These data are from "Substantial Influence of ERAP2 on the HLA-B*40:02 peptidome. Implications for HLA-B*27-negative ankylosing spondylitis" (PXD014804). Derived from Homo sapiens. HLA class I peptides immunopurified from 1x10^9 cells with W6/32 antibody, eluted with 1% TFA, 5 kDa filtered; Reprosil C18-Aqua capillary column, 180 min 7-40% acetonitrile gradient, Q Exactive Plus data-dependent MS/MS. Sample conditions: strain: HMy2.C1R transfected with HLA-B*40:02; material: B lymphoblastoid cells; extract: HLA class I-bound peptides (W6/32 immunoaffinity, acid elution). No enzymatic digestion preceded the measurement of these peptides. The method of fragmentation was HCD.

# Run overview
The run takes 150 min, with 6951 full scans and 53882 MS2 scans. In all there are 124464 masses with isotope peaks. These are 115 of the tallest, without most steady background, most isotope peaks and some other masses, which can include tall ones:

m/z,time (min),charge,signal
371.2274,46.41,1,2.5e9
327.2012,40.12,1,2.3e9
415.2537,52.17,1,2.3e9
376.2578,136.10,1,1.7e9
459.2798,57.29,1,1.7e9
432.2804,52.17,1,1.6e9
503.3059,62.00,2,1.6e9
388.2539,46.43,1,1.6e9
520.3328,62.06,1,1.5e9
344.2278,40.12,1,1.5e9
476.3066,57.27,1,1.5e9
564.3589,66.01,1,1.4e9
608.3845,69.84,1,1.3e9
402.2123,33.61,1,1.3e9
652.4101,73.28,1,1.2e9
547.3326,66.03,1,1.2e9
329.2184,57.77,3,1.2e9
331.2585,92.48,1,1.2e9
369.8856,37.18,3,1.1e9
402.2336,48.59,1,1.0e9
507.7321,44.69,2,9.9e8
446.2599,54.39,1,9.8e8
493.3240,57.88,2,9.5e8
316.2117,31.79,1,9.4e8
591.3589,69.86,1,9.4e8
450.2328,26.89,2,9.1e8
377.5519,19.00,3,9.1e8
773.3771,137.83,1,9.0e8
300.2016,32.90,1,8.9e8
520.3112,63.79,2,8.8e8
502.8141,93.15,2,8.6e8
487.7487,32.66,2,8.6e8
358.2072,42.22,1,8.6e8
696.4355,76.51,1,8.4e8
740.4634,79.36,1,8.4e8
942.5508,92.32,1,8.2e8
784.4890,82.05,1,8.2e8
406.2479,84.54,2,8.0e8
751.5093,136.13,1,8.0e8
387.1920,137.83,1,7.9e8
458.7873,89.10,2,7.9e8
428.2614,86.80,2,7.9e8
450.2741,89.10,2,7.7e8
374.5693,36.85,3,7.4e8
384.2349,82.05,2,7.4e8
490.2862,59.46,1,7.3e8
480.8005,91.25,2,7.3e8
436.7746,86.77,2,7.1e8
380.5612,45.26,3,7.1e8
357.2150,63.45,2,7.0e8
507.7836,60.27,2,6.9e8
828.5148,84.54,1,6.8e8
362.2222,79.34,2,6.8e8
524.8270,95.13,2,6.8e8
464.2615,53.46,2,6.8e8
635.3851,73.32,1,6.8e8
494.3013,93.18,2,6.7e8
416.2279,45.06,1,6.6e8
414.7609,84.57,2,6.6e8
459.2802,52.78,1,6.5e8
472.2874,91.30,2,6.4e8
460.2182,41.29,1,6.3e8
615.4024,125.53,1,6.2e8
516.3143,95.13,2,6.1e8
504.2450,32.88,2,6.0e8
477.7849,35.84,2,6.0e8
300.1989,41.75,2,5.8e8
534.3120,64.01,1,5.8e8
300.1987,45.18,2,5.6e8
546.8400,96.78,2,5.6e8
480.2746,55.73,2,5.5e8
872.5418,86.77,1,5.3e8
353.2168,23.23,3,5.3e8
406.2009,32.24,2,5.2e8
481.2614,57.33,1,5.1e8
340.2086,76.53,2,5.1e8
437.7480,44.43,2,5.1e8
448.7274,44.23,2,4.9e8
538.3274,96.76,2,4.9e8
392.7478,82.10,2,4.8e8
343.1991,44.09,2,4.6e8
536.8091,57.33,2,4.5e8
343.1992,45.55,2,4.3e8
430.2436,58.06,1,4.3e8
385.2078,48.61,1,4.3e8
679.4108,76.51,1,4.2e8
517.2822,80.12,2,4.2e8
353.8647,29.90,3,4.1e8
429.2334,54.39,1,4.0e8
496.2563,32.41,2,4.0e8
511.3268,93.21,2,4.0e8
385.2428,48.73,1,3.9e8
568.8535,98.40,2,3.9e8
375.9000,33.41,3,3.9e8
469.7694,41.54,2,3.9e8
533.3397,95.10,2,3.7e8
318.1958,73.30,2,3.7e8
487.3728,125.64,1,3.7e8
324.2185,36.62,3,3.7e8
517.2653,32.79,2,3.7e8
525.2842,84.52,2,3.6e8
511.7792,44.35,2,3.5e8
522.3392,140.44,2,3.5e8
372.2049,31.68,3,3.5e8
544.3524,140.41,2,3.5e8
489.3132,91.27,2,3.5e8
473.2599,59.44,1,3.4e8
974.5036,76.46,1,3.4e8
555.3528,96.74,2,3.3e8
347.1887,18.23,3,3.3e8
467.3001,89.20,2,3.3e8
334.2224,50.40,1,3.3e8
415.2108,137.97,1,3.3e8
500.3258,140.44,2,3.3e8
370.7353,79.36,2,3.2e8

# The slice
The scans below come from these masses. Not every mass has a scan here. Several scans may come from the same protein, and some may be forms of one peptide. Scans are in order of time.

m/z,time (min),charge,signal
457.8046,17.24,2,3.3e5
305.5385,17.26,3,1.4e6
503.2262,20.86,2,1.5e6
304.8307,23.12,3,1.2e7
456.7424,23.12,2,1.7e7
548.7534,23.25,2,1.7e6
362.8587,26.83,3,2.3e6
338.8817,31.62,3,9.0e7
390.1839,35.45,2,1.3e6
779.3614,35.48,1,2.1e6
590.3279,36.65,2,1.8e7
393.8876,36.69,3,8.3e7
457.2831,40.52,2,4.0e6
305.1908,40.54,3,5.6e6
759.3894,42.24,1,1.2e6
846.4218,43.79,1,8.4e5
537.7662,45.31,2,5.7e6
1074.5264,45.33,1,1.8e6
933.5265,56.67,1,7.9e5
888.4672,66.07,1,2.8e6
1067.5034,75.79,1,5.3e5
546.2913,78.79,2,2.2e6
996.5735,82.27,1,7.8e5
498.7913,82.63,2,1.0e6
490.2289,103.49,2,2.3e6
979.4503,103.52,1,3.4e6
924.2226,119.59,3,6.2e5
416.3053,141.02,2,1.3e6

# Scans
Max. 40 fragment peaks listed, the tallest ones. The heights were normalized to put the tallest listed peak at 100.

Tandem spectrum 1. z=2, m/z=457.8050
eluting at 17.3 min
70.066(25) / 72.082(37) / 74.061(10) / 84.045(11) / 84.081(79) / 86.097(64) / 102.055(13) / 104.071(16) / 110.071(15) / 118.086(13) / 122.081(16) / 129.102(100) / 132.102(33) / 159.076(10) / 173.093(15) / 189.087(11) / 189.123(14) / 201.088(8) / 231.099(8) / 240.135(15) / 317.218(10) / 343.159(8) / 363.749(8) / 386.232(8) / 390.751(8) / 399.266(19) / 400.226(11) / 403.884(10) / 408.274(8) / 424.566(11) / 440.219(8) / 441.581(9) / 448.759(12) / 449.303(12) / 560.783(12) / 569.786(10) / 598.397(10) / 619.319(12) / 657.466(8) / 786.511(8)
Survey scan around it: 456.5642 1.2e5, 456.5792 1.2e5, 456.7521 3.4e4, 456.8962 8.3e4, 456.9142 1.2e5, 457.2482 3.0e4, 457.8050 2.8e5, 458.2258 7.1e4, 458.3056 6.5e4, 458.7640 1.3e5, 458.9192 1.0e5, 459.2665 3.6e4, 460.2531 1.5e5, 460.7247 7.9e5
Peak assignments: imm(V) = 72.082, imm(E-H2O) = 84.045, imm(K-NH3) = 84.081, imm(L/I) = 86.097, imm(E) = 102.055, y1 = 118.086, y2 = 189.123, b2-H2O = 240.135, y3 = 317.218, b6^2+ = 363.749, b7-NH3^2+ = 390.751, b7^2+ = 399.266, b5 = 598.397, y6 = 657.466, y7 = 786.511
Candidates:
- KEKVIKAV [99%]
Source protein: S-adenosylmethionine synthase isoform type-2 (MAT2A, P31153)

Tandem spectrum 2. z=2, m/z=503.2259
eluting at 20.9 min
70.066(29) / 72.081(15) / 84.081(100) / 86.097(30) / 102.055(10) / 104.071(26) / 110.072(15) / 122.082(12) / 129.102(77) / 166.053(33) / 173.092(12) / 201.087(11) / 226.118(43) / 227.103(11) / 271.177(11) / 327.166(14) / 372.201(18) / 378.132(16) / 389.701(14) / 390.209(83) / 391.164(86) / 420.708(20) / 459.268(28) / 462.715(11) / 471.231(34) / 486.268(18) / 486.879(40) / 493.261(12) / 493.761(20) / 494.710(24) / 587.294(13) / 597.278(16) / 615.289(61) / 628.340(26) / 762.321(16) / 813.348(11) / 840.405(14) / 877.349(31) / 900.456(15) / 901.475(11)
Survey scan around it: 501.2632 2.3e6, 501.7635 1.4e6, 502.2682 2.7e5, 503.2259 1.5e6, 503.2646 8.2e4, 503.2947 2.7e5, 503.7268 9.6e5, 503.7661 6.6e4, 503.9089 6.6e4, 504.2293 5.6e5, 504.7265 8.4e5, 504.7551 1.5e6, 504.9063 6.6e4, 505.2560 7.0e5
Peak assignments: imm(P) = 70.066, imm(K-NH3) = 84.081, y1-CH4SO = 102.055, imm(H) = 110.072, y1 = 166.053, b2-H2O = 226.118, b2-NH3 = 227.103, y3-CH4SO = 327.166, y3 = 391.164, b7^2+ = 420.708, precursor-CH4SO^2+ = 471.231, precursor-NH3^2+ = 494.710, a5 = 587.294, b5-H2O = 597.278, b5 = 615.289, y6 = 762.321, y7-CH4SO = 813.348, b7 = 840.405, y7 = 877.349
Candidates:
- KDFSHPQM[Oxidation] [99%]
Source protein: T-complex protein 1 subunit epsilon (CCT5, P48643)

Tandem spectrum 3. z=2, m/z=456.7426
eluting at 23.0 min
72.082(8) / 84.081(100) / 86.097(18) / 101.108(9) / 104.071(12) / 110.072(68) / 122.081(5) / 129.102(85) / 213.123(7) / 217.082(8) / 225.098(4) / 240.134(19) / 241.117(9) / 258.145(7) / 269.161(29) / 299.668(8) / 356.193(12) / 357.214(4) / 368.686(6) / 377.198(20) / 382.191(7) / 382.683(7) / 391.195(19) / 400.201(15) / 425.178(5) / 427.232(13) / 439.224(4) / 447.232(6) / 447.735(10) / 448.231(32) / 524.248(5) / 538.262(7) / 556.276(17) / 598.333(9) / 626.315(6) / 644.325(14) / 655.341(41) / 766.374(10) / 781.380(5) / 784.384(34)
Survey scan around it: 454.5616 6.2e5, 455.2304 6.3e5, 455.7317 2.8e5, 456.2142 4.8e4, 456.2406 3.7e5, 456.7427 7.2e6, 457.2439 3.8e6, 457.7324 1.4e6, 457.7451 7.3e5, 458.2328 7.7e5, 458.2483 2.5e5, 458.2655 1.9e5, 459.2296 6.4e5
Peak assignments: imm(V) = 72.082, imm(K-NH3) = 84.081, imm(L/I) = 86.097, a1 = 101.108, imm(H) = 110.072, SH internal = 225.098, b2-H2O = 240.134, b2-NH3 = 241.117, b2 = 258.145, y2 = 269.161, y3 = 356.193, b3 = 357.214, b7-H2O^2+ = 382.191, b7-NH3^2+ = 382.683, b7^2+ = 391.195, EASH internal = 425.178, y4 = 427.232, precursor-H2O^2+ = 447.735, precursor-NH3^2+ = 448.231, y5-H2O = 538.262, y5 = 556.276, b6-H2O = 626.315, b6 = 644.325, y6 = 655.341, y7-H2O = 766.374, b7 = 781.380, y7 = 784.384
Candidates:
- KEVEASHL [99%]
Source protein: TNF receptor-associated factor 1 (TRAF1, Q13077)

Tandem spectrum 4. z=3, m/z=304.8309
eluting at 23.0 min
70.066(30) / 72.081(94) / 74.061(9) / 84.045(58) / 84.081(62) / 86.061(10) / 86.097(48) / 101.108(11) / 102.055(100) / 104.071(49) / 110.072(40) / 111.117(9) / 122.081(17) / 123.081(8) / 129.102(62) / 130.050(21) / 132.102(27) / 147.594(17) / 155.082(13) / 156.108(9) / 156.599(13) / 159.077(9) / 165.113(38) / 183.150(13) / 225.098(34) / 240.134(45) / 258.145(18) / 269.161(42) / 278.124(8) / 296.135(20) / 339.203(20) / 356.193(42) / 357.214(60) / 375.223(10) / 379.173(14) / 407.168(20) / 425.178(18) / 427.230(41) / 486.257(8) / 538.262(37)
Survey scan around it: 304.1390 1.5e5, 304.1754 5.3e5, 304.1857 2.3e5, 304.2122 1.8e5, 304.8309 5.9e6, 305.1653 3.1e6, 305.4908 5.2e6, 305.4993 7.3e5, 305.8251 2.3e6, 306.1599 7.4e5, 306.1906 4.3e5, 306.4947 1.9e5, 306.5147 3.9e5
Same neutral mass as scan 3, in a different charge state and at about the same time. Shared peaks include that scan's b2, b3, y2, y3 and y4.
Peak assignments: imm(V) = 72.081, imm(E-H2O) = 84.045, imm(K-NH3) = 84.081, imm(L/I) = 86.097, a1 = 101.108, imm(E) = 102.055, imm(H) = 110.072, y1 = 132.102, AS internal = 159.077, SH internal = 225.098, b2-H2O = 240.134, b2 = 258.145, y2 = 269.161, ASH-H2O internal = 278.124, ASH internal = 296.135, b3-H2O = 339.203, y3 = 356.193, b3 = 357.214, EASH internal = 425.178, y4 = 427.230, b4 = 486.257, y5-H2O = 538.262
Candidates:
- KEVEASHL [99%]
Source protein: TNF receptor-associated factor 1 (TRAF1, Q13077)

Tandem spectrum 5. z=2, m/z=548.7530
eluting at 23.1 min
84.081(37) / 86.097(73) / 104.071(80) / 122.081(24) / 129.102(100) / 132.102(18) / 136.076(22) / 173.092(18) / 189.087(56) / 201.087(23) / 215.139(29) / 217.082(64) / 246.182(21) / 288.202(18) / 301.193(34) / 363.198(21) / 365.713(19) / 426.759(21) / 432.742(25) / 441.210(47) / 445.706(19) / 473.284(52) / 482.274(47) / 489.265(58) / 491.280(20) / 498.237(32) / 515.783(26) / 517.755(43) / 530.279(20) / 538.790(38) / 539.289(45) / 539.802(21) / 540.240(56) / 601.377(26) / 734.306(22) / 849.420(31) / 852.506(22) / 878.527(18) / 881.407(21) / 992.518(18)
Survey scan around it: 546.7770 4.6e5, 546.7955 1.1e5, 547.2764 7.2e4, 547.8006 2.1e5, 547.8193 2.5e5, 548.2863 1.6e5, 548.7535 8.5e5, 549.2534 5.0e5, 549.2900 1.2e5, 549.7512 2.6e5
Peak assignments: y2-H2O = 189.087, y3 = 363.198, b7^2+ = 445.706, precursor-NH3^2+ = 540.240, b6 = 734.306
Candidates:
- REEGFDRST [80%]
Source protein: DNA damage-inducible transcript 4 protein (DDIT4, Q9NX09), if the peptide is right

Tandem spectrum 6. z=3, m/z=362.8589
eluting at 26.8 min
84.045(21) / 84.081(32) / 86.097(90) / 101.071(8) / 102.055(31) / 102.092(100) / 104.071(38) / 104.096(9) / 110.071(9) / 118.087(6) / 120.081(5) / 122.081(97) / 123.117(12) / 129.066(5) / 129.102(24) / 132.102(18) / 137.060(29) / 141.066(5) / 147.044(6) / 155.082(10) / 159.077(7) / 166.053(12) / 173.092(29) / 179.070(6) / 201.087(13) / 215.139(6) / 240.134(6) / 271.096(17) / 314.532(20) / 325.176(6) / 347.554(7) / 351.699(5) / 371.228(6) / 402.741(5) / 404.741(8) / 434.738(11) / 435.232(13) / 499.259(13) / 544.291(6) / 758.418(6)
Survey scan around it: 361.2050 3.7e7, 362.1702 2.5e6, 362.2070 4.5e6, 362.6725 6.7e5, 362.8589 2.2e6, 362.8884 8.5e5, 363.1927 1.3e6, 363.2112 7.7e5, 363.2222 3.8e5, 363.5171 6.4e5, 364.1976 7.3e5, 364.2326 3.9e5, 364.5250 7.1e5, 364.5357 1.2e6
Peak assignments: imm(E-H2O) = 84.045, imm(K-NH3) = 84.081, imm(L/I) = 86.097, imm(Q) = 101.071, imm(E) = 102.055, imm(H) = 110.071, y1 = 166.053, a2 = 173.092, b2 = 201.087, y2-CH4SO = 215.139, y7-H2O^2+ = 434.738, y7-NH3^2+ = 435.232, y8-H2O^2+ = 499.259, y4 = 544.291, y6 = 758.418
Candidates:
- AEQTIKHLM[Oxidation] [99%]
Source protein: Solute carrier family 12 member 6 (SLC12A6, Q9UHW9)

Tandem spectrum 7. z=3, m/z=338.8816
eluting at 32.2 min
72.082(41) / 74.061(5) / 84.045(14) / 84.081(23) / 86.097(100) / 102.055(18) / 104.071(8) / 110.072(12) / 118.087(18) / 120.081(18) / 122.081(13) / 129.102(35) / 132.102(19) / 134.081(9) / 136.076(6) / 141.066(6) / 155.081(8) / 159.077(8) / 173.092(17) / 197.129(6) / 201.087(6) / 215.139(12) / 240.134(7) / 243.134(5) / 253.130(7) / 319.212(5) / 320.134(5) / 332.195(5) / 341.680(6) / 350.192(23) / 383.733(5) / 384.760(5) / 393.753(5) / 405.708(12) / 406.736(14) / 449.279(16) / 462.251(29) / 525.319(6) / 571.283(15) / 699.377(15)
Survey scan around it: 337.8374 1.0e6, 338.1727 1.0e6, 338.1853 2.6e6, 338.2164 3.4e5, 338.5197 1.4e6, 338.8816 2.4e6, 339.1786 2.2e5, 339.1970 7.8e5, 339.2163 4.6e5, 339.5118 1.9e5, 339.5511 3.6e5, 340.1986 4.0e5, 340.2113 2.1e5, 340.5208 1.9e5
Peak assignments: imm(V) = 72.082, imm(E-H2O) = 84.045, imm(K-NH3) = 84.081, imm(L/I) = 86.097, imm(E) = 102.055, y1 = 118.087, b2-H2O = 240.134, b5-H2O^2+ = 319.212, b6-H2O^2+ = 383.733, b7^2+ = 449.279, b4-NH3 = 525.319
Candidates:
- KERKLELV [60%]
Source protein: Rho guanine nucleotide exchange factor TIAM2 (TIAM2, Q8IVF5), if the peptide is right

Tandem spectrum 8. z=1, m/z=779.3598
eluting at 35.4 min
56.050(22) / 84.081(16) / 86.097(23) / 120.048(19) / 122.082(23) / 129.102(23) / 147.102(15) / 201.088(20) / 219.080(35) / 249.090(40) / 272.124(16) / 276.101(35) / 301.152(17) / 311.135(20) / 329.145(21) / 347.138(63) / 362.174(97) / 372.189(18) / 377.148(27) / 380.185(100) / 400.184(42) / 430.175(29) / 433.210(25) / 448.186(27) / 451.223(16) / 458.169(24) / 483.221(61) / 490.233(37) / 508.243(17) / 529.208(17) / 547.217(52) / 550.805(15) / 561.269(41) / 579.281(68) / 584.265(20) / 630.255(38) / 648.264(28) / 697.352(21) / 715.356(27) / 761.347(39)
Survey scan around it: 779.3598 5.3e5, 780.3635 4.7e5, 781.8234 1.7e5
Peak assignments: imm(L/I) = 86.097, b2 = 201.088, AM[Oxidation] internal = 219.080, M[Oxidation]T internal = 249.090, b3 = 272.124, GAM[Oxidation] internal = 276.101, a4 = 301.152, b4-H2O = 311.135, b4 = 329.145, AGAM[Oxidation] internal = 347.138, y3-H2O = 362.174, a5 = 372.189, GAM[Oxidation]T internal = 377.148, y3 = 380.185, b5 = 400.184, y4-H2O = 433.210, y4 = 451.223, b6-CH4SO = 483.221, y5-H2O = 490.233, y5 = 508.243, b6-H2O = 529.208, b6 = 547.217, y6-H2O = 561.269, y6 = 579.281, b7-CH4SO = 584.265, b7-H2O = 630.255, b7 = 648.264, precursor-H2O = 761.347
Candidates:
- AEAGAM[Oxidation]TL [99%]
Source protein: Solute carrier family 25 member 32 (SLC25A32, Q9H2D1)

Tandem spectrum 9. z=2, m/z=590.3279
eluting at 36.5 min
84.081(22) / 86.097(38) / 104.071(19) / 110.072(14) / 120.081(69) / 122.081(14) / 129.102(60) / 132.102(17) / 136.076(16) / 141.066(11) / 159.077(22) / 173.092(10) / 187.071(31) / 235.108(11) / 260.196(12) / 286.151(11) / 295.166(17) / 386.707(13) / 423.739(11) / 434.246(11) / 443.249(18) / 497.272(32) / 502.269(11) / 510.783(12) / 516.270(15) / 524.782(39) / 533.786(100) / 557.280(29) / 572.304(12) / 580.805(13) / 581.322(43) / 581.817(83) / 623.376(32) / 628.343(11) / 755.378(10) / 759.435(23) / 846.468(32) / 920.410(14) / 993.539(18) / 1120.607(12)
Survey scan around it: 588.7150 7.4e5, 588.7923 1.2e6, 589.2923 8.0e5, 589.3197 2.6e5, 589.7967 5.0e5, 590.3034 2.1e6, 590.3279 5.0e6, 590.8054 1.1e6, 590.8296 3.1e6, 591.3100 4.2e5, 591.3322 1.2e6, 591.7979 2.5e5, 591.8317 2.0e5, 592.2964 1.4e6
Peak assignments: imm(K-NH3) = 84.081, imm(L/I) = 86.097, y1 = 132.102, imm(Y) = 136.076, b2 = 286.151, y2 = 295.166, b6^2+ = 386.707, b7-H2O^2+ = 434.246, b7^2+ = 443.249, b8-NH3^2+ = 516.270, b8^2+ = 524.782, b4 = 557.280, precursor-H2O^2+ = 581.322, precursor-NH3^2+ = 581.817, y5 = 623.376, b6-NH3 = 755.378
Candidates:
- RERDSKLYL [99%]
Source protein: Vacuolar ATPase assembly protein VMA12 (VMA12, Q8N511)
Looks chimeric with: GEFSGANKEKL (2+), giving b2 = 187.071, y2 = 260.196, y7 = 759.435, y8 = 846.468, b9 = 920.410, y9 = 993.539

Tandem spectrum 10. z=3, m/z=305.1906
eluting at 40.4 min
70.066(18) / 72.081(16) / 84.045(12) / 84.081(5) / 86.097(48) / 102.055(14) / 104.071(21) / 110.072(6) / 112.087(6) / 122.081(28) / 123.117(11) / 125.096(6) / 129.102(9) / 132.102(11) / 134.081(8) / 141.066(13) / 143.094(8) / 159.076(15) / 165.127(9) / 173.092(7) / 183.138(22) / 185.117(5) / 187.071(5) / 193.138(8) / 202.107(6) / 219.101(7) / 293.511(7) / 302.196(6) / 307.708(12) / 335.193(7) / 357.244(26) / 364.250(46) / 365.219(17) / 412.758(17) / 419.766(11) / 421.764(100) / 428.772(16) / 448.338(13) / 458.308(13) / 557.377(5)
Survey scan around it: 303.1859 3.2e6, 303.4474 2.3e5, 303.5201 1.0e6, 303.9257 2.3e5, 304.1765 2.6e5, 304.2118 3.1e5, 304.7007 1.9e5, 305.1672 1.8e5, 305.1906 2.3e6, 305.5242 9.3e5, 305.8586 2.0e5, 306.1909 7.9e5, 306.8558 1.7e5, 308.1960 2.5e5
Peak assignments: imm(V) = 72.081, imm(E-H2O) = 84.045, imm(L/I) = 86.097, imm(E) = 102.055, imm(R-NH3) = 112.087, y1 = 132.102, a2 = 159.076, b2 = 187.071, y6^2+ = 364.250, y7-H2O^2+ = 419.766, y7^2+ = 428.772, y4 = 458.308
Candidates:
- GERLVRAL [95%]
Source protein: Vacuolar ATPase assembly protein VMA12 (VMA12, Q8N511)

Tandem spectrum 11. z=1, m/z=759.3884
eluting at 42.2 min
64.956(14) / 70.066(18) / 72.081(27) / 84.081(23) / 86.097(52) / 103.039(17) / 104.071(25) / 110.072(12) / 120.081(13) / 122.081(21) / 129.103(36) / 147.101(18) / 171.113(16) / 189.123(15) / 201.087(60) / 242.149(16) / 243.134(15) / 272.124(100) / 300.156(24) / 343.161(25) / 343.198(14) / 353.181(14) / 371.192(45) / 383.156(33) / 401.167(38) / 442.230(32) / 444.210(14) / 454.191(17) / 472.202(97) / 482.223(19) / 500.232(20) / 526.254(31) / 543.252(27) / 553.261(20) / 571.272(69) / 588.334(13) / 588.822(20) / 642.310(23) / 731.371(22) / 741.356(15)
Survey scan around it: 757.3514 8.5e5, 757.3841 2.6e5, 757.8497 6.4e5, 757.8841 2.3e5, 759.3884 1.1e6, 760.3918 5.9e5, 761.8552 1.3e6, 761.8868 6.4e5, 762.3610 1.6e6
Peak assignments: imm(V) = 72.081, y2-H2O = 171.113, y2 = 189.123, b2 = 201.087, AVA internal = 242.149, b3 = 272.124, EAV internal = 300.156, AEAV internal = 371.192, b4-H2O = 383.156, b4 = 401.167, a5 = 444.210, b5-H2O = 454.191, b5 = 472.202, b6-H2O = 553.261, b6 = 571.272, b7 = 642.310
Candidates:
- AEAEAVAV [65%]
- IGEAEAAV [25%]
Source protein: Anion exchange protein 2 (SLC4A2, P04920), if the peptide is right

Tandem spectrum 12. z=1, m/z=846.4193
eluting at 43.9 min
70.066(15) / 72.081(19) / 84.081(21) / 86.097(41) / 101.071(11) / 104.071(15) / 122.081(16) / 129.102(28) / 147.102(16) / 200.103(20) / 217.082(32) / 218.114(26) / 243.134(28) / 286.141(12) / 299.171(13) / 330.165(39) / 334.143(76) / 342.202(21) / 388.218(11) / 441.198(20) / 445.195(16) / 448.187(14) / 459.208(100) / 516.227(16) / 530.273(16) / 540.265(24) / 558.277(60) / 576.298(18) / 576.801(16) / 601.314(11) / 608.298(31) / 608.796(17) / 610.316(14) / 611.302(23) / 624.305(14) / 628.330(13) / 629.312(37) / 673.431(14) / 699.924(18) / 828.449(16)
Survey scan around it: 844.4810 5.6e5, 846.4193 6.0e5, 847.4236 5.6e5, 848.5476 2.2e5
Peak assignments: imm(V) = 72.081, imm(L/I) = 86.097, imm(Q) = 101.071, y2-H2O = 200.103, b2 = 217.082, y2 = 218.114, EI internal = 243.134, VAQ internal = 299.171, b3 = 330.165, IEV internal = 342.202, y4 = 388.218, b4-H2O = 441.198, b4 = 459.208, b5-H2O = 540.265, b5 = 558.277, a6 = 601.314, b6-H2O = 611.302, b6 = 629.312
Candidates:
- SEIEVAQA [99%]
Source protein: Microtubule-associated protein 4 (MAP4, P27816)

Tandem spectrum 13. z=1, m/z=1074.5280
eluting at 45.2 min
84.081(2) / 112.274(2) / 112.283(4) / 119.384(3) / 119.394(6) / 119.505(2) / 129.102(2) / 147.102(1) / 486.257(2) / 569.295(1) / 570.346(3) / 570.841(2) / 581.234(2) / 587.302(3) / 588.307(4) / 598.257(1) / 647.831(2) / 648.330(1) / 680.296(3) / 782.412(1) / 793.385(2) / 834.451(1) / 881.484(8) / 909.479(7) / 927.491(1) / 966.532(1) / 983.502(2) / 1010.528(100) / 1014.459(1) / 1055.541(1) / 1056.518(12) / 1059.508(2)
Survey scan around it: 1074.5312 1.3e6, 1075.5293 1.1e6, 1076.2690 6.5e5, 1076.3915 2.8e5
Peak assignments: b5-NH3 = 581.234, b5 = 598.257, b6-NH3 = 680.296, b7-NH3 = 793.385, y7 = 834.451, a8 = 881.484, b8 = 909.479, precursor-CH4SO = 1010.528, precursor-H2O = 1056.518
Candidates:
- [Gln->pyro-Glu]-QENSRVIVM[Oxidation] [90%]
Source protein: Tyrosine-protein phosphatase non-receptor type 6 (PTPN6, P29350) (or a close relative)

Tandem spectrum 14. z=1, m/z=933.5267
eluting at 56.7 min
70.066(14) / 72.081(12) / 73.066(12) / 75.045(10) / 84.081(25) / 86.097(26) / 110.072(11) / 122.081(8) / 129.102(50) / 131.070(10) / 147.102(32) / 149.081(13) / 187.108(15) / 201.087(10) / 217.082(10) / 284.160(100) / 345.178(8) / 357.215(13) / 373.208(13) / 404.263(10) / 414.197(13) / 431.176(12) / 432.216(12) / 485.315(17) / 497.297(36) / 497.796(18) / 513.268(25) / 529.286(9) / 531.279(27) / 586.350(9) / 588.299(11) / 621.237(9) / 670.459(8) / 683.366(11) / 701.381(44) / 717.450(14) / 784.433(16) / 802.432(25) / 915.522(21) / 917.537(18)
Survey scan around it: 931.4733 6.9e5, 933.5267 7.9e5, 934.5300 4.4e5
Peak assignments: imm(V) = 72.081, imm(K-NH3) = 84.081, imm(L/I) = 86.097, b2 = 217.082, b3 = 345.178, SVGL internal = 357.215, b4-H2O = 414.197, b4 = 432.216, b5-H2O = 513.268, b5 = 531.279, b6 = 588.299, b7-H2O = 683.366, b7 = 701.381, y7 = 717.450, b8-H2O = 784.433, b8 = 802.432, precursor-H2O = 915.522
Candidates:
- SEKSVGLTL [99%]
Source protein: Rho guanine nucleotide exchange factor TIAM2 (TIAM2, Q8IVF5)

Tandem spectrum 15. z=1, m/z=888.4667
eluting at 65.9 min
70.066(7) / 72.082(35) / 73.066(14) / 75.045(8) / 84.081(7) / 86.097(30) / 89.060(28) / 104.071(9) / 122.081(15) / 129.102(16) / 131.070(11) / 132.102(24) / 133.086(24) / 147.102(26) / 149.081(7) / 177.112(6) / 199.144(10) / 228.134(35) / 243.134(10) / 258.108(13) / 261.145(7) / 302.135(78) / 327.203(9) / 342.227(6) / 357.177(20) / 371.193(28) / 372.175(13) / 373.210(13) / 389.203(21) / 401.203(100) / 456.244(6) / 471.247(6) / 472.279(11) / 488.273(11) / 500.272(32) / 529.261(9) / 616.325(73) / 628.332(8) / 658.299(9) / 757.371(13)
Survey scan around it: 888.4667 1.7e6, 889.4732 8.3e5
Peak assignments: imm(V) = 72.082, imm(L/I) = 86.097, y1 = 132.102, VV internal = 199.144, VQ internal = 228.134, y2-H2O = 243.134, QE internal = 258.108, y2 = 261.145, b3 = 302.135, VVQ internal = 327.203, VQE internal = 357.177, y3-H2O = 371.193, a4 = 373.210, y3 = 389.203, b4 = 401.203, VVQE internal = 456.244, y4-NH3 = 471.247, a5 = 472.279, y4 = 488.273, b5 = 500.272, b6 = 628.332, b7 = 757.371
Candidates:
- SDVVVQEL [95%]
Source protein: Acetyl-coenzyme A synthetase 2-like, mitochondrial (ACSS1, Q9NUB1)

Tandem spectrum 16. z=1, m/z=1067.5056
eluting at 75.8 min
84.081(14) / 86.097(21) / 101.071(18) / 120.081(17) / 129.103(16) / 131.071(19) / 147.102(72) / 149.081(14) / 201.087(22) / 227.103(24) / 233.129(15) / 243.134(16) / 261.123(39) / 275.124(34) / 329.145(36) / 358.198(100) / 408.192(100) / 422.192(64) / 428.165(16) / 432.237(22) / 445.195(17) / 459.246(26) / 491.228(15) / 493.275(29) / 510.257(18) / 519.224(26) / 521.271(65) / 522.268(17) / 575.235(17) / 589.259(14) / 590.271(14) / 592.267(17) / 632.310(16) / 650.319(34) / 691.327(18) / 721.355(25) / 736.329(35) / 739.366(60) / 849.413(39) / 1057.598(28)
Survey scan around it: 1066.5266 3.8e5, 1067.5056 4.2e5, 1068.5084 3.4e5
Peak assignments: imm(L/I) = 86.097, imm(Q) = 101.071, imm(F) = 120.081, b2 = 201.087, b3 = 329.145, b4-H2O = 408.192, b5 = 589.259, PYFIE internal = 650.319, y6-H2O = 721.355, b6 = 736.329, y6 = 739.366, b7 = 849.413
Candidates:
- AEQPYFIEA [99%]
Source protein: Tetratricopeptide repeat protein 21B (TTC21B, Q7Z4L5)

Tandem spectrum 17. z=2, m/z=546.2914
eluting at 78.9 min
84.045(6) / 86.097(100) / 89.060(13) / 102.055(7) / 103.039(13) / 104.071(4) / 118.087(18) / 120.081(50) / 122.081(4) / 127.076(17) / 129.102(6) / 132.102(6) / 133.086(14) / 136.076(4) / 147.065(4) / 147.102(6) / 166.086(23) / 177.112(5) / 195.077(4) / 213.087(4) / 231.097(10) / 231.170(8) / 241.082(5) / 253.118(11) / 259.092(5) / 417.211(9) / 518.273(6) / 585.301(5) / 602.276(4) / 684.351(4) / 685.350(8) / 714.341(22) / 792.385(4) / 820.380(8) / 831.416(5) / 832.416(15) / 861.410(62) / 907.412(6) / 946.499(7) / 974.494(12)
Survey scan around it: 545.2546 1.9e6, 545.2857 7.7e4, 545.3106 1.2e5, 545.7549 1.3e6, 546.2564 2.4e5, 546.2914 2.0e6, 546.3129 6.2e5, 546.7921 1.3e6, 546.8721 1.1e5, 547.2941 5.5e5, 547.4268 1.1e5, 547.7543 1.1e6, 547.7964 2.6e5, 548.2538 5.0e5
Peak assignments: imm(E-H2O) = 84.045, imm(L/I) = 86.097, imm(E) = 102.055, y1 = 118.087, imm(F) = 120.081, y2 = 231.170, b5 = 585.301, b6 = 714.341, b7 = 861.410, a8 = 946.499, b8 = 974.494
Candidates:
- AERIDEFIV [98%]
Source protein: Zinc finger protein ZPR1 (ZPR1, O75312)

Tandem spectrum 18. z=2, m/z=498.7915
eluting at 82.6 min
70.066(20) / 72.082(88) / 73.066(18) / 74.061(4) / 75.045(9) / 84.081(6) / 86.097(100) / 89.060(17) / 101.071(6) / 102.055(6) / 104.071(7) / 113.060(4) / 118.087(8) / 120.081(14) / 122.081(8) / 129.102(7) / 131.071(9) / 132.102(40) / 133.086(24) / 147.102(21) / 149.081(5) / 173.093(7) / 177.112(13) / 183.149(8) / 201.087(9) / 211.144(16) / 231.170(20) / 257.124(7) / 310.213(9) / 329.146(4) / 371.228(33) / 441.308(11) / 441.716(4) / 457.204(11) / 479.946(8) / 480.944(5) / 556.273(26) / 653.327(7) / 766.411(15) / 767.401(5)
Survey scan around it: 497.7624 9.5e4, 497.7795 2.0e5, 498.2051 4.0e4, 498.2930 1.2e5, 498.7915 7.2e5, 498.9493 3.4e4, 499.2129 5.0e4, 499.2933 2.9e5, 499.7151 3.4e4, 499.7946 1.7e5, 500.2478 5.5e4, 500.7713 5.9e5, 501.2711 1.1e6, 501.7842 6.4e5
Peak assignments: imm(P) = 70.066, imm(V) = 72.082, imm(L/I) = 86.097, imm(Q) = 101.071, imm(E) = 102.055, y1 = 132.102, a2 = 173.093, PL-CO internal = 183.149, b2 = 201.087, PL internal = 211.144, y2 = 231.170, QQ internal = 257.124, VPL internal = 310.213, b3 = 329.146, y4 = 441.308, b4 = 457.204, b5 = 556.273, b6 = 653.327, b7 = 766.411
Candidates:
- AEQQVPLVL [99%]
Source protein: V-type proton ATPase subunit S1 (ATP6AP1, Q15904)

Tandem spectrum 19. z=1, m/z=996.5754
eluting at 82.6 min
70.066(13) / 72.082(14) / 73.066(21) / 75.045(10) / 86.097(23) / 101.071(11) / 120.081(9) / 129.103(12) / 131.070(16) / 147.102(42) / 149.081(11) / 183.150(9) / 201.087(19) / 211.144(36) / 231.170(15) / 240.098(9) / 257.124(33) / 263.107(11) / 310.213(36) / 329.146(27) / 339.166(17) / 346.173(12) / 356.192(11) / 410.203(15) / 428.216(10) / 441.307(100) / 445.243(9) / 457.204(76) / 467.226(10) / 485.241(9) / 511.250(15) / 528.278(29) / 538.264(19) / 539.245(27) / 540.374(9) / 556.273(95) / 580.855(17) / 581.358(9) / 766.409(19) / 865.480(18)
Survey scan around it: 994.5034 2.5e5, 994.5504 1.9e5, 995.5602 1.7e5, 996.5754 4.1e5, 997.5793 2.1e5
Same neutral mass as scan 18, at another charge and at about the same time. Shared peaks include scan 18's b2, b3, b4, b5, b7, y2 and y4.
Peak assignments: imm(P) = 70.066, imm(V) = 72.082, imm(L/I) = 86.097, imm(Q) = 101.071, PL-CO internal = 183.150, b2 = 201.087, PL internal = 211.144, y2 = 231.170, QQ internal = 257.124, VPL internal = 310.213, b3 = 329.146, QQV internal = 356.192, y4 = 441.307, b4 = 457.204, a5 = 528.278, b5-H2O = 538.264, b5-NH3 = 539.245, y5 = 540.374, b5 = 556.273, b7 = 766.409, b8 = 865.480
Candidates:
- AEQQVPLVL [99%]
Source protein: V-type proton ATPase subunit S1 (ATP6AP1, Q15904)

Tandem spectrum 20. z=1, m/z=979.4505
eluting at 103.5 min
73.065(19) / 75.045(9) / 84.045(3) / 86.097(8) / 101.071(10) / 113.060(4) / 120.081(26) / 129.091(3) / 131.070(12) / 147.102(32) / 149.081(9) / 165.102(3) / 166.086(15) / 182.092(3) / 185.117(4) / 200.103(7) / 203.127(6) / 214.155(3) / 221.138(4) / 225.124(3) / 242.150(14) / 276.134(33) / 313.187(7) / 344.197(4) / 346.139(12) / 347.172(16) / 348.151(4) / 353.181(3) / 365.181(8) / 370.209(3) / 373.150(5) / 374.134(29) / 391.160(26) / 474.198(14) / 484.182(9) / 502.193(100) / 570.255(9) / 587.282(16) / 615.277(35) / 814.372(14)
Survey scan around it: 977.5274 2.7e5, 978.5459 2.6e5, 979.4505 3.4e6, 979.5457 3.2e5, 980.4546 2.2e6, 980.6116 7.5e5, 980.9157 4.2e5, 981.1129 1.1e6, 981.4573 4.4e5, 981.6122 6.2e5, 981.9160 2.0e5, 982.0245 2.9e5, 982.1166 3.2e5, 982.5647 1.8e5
Peak assignments: a1 = 84.045, imm(L/I) = 86.097, imm(Q) = 101.071, imm(F) = 120.081, y1 = 166.086, QA internal = 200.103, QI-CO internal = 214.155, QI internal = 242.150, FQ internal = 276.134, IQA internal = 313.187, a3 = 346.139, y3-H2O = 347.172, y3 = 365.181, QIQ internal = 370.209, b3 = 374.134, DFQ internal = 391.160, a4 = 474.198, b4-H2O = 484.182, b4 = 502.193, a5 = 587.282, b5 = 615.277, b7 = 814.372
Candidates:
- [Gln->pyro-Glu]-QDFQIQAF [98%]
Source protein: V-type proton ATPase subunit S1 (ATP6AP1, Q15904)

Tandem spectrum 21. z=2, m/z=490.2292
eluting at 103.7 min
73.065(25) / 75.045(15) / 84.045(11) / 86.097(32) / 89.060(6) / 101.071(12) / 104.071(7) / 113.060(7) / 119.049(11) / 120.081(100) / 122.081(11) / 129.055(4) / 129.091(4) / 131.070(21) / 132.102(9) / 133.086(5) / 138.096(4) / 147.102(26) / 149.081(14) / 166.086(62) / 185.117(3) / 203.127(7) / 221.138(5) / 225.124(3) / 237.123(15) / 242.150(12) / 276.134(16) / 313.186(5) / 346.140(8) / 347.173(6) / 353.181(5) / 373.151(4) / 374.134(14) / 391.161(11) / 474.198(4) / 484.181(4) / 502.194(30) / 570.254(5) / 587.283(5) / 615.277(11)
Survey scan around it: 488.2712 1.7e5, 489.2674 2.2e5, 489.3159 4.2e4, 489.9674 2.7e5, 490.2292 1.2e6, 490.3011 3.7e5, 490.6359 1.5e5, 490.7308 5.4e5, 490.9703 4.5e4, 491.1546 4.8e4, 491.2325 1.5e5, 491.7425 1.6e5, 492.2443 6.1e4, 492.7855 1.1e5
Same neutral mass as scan 20, in a different charge state and at about the same time. Shared peaks include scan 20's b3, b4, b5 and y1.
Peak assignments: a1 = 84.045, imm(L/I) = 86.097, imm(Q) = 101.071, imm(F) = 120.081, y1 = 166.086, y2 = 237.123, QI internal = 242.150, FQ internal = 276.134, IQA internal = 313.186, a3 = 346.140, y3-H2O = 347.173, b3 = 374.134, DFQ internal = 391.161, a4 = 474.198, b4-H2O = 484.181, b4 = 502.194, a5 = 587.283, b5 = 615.277
Candidates:
- [Gln->pyro-Glu]-QDFQIQAF [99%]
Source protein: V-type proton ATPase subunit S1 (ATP6AP1, Q15904)

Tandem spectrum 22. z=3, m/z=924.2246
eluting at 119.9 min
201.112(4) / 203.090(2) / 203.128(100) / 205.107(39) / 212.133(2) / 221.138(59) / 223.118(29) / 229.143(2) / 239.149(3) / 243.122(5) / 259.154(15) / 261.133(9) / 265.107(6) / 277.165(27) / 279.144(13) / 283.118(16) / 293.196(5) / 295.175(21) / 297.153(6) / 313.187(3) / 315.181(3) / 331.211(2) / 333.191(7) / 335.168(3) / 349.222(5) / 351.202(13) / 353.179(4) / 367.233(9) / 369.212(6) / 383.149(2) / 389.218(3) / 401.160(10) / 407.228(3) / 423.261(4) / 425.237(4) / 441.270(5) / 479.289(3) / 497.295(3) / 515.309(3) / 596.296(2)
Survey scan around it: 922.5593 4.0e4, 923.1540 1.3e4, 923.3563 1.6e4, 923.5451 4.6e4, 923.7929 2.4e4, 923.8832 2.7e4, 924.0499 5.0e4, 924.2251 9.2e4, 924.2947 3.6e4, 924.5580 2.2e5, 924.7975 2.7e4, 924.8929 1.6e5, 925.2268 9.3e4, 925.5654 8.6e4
Peak assignments: no ion series assigned
Candidates: unidentified

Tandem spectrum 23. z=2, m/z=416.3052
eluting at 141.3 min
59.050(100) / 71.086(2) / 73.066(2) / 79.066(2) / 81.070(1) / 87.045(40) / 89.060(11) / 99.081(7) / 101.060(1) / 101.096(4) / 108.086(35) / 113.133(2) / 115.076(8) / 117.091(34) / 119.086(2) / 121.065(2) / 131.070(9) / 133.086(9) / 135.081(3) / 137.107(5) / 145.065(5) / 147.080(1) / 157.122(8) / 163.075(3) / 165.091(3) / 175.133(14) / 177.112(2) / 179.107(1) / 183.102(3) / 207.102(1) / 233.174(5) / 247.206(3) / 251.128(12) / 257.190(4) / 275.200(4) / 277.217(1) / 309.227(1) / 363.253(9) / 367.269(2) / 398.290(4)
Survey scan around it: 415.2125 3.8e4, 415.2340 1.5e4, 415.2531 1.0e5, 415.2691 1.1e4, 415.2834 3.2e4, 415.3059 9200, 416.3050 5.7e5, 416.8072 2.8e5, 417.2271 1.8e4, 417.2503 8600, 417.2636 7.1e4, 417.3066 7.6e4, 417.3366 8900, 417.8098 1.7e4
Peak assignments: no ion series assigned
Candidates: no peptide assigned

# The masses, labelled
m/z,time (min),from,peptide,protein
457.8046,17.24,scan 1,KEKVIKAV,MAT2A
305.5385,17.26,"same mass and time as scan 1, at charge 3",KEKVIKAV,MAT2A
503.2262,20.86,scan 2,KDFSHPQM[Oxidation],CCT5
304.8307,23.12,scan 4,KEVEASHL,TRAF1
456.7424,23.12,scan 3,KEVEASHL,TRAF1
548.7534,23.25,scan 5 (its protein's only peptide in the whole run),REEGFDRST (uncertain),"DDIT4, if the peptide is right (rests on one peptide)"
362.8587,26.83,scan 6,AEQTIKHLM[Oxidation],SLC12A6
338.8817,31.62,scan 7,KERKLELV (uncertain),"TIAM2, if the peptide is right"
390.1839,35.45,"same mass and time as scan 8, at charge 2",AEAGAM[Oxidation]TL,SLC25A32
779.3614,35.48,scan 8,AEAGAM[Oxidation]TL,SLC25A32
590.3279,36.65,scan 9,RERDSKLYL,VMA12
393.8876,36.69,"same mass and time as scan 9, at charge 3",RERDSKLYL,VMA12
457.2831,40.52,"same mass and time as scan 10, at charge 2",GERLVRAL,VMA12
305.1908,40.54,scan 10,GERLVRAL,VMA12
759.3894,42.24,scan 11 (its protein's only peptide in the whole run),AEAEAVAV (uncertain),"SLC4A2, if the peptide is right (rests on one peptide)"
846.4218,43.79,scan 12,SEIEVAQA,MAP4
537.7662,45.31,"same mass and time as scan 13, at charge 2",[Gln->pyro-Glu]-QENSRVIVM[Oxidation],PTPN6 (or a close relative)
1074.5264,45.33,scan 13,[Gln->pyro-Glu]-QENSRVIVM[Oxidation],PTPN6 (or a close relative)
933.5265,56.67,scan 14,SEKSVGLTL,TIAM2
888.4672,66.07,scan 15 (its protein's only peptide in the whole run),SDVVVQEL,ACSS1 (rests on one peptide)
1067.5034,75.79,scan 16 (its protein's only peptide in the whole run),AEQPYFIEA,TTC21B (rests on one peptide)
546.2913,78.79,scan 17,AERIDEFIV,ZPR1
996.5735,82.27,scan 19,AEQQVPLVL,ATP6AP1
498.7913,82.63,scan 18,AEQQVPLVL,ATP6AP1
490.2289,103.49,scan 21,[Gln->pyro-Glu]-QDFQIQAF,ATP6AP1
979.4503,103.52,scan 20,[Gln->pyro-Glu]-QDFQIQAF,ATP6AP1
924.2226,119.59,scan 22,no label,-
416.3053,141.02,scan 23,no label,-

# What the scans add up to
- Scans 9 and 10: 2 peptides of Vacuolar ATPase assembly protein VMA12 (VMA12, Q8N511). These scans cover residues 8-15 and 68-76 of its 208 residues.
- Scans 18, 19, 20 and 21: 2 peptides of V-type proton ATPase subunit S1 (ATP6AP1, Q15904). These scans cover residues 41-49 and 398-405 of its 470 residues.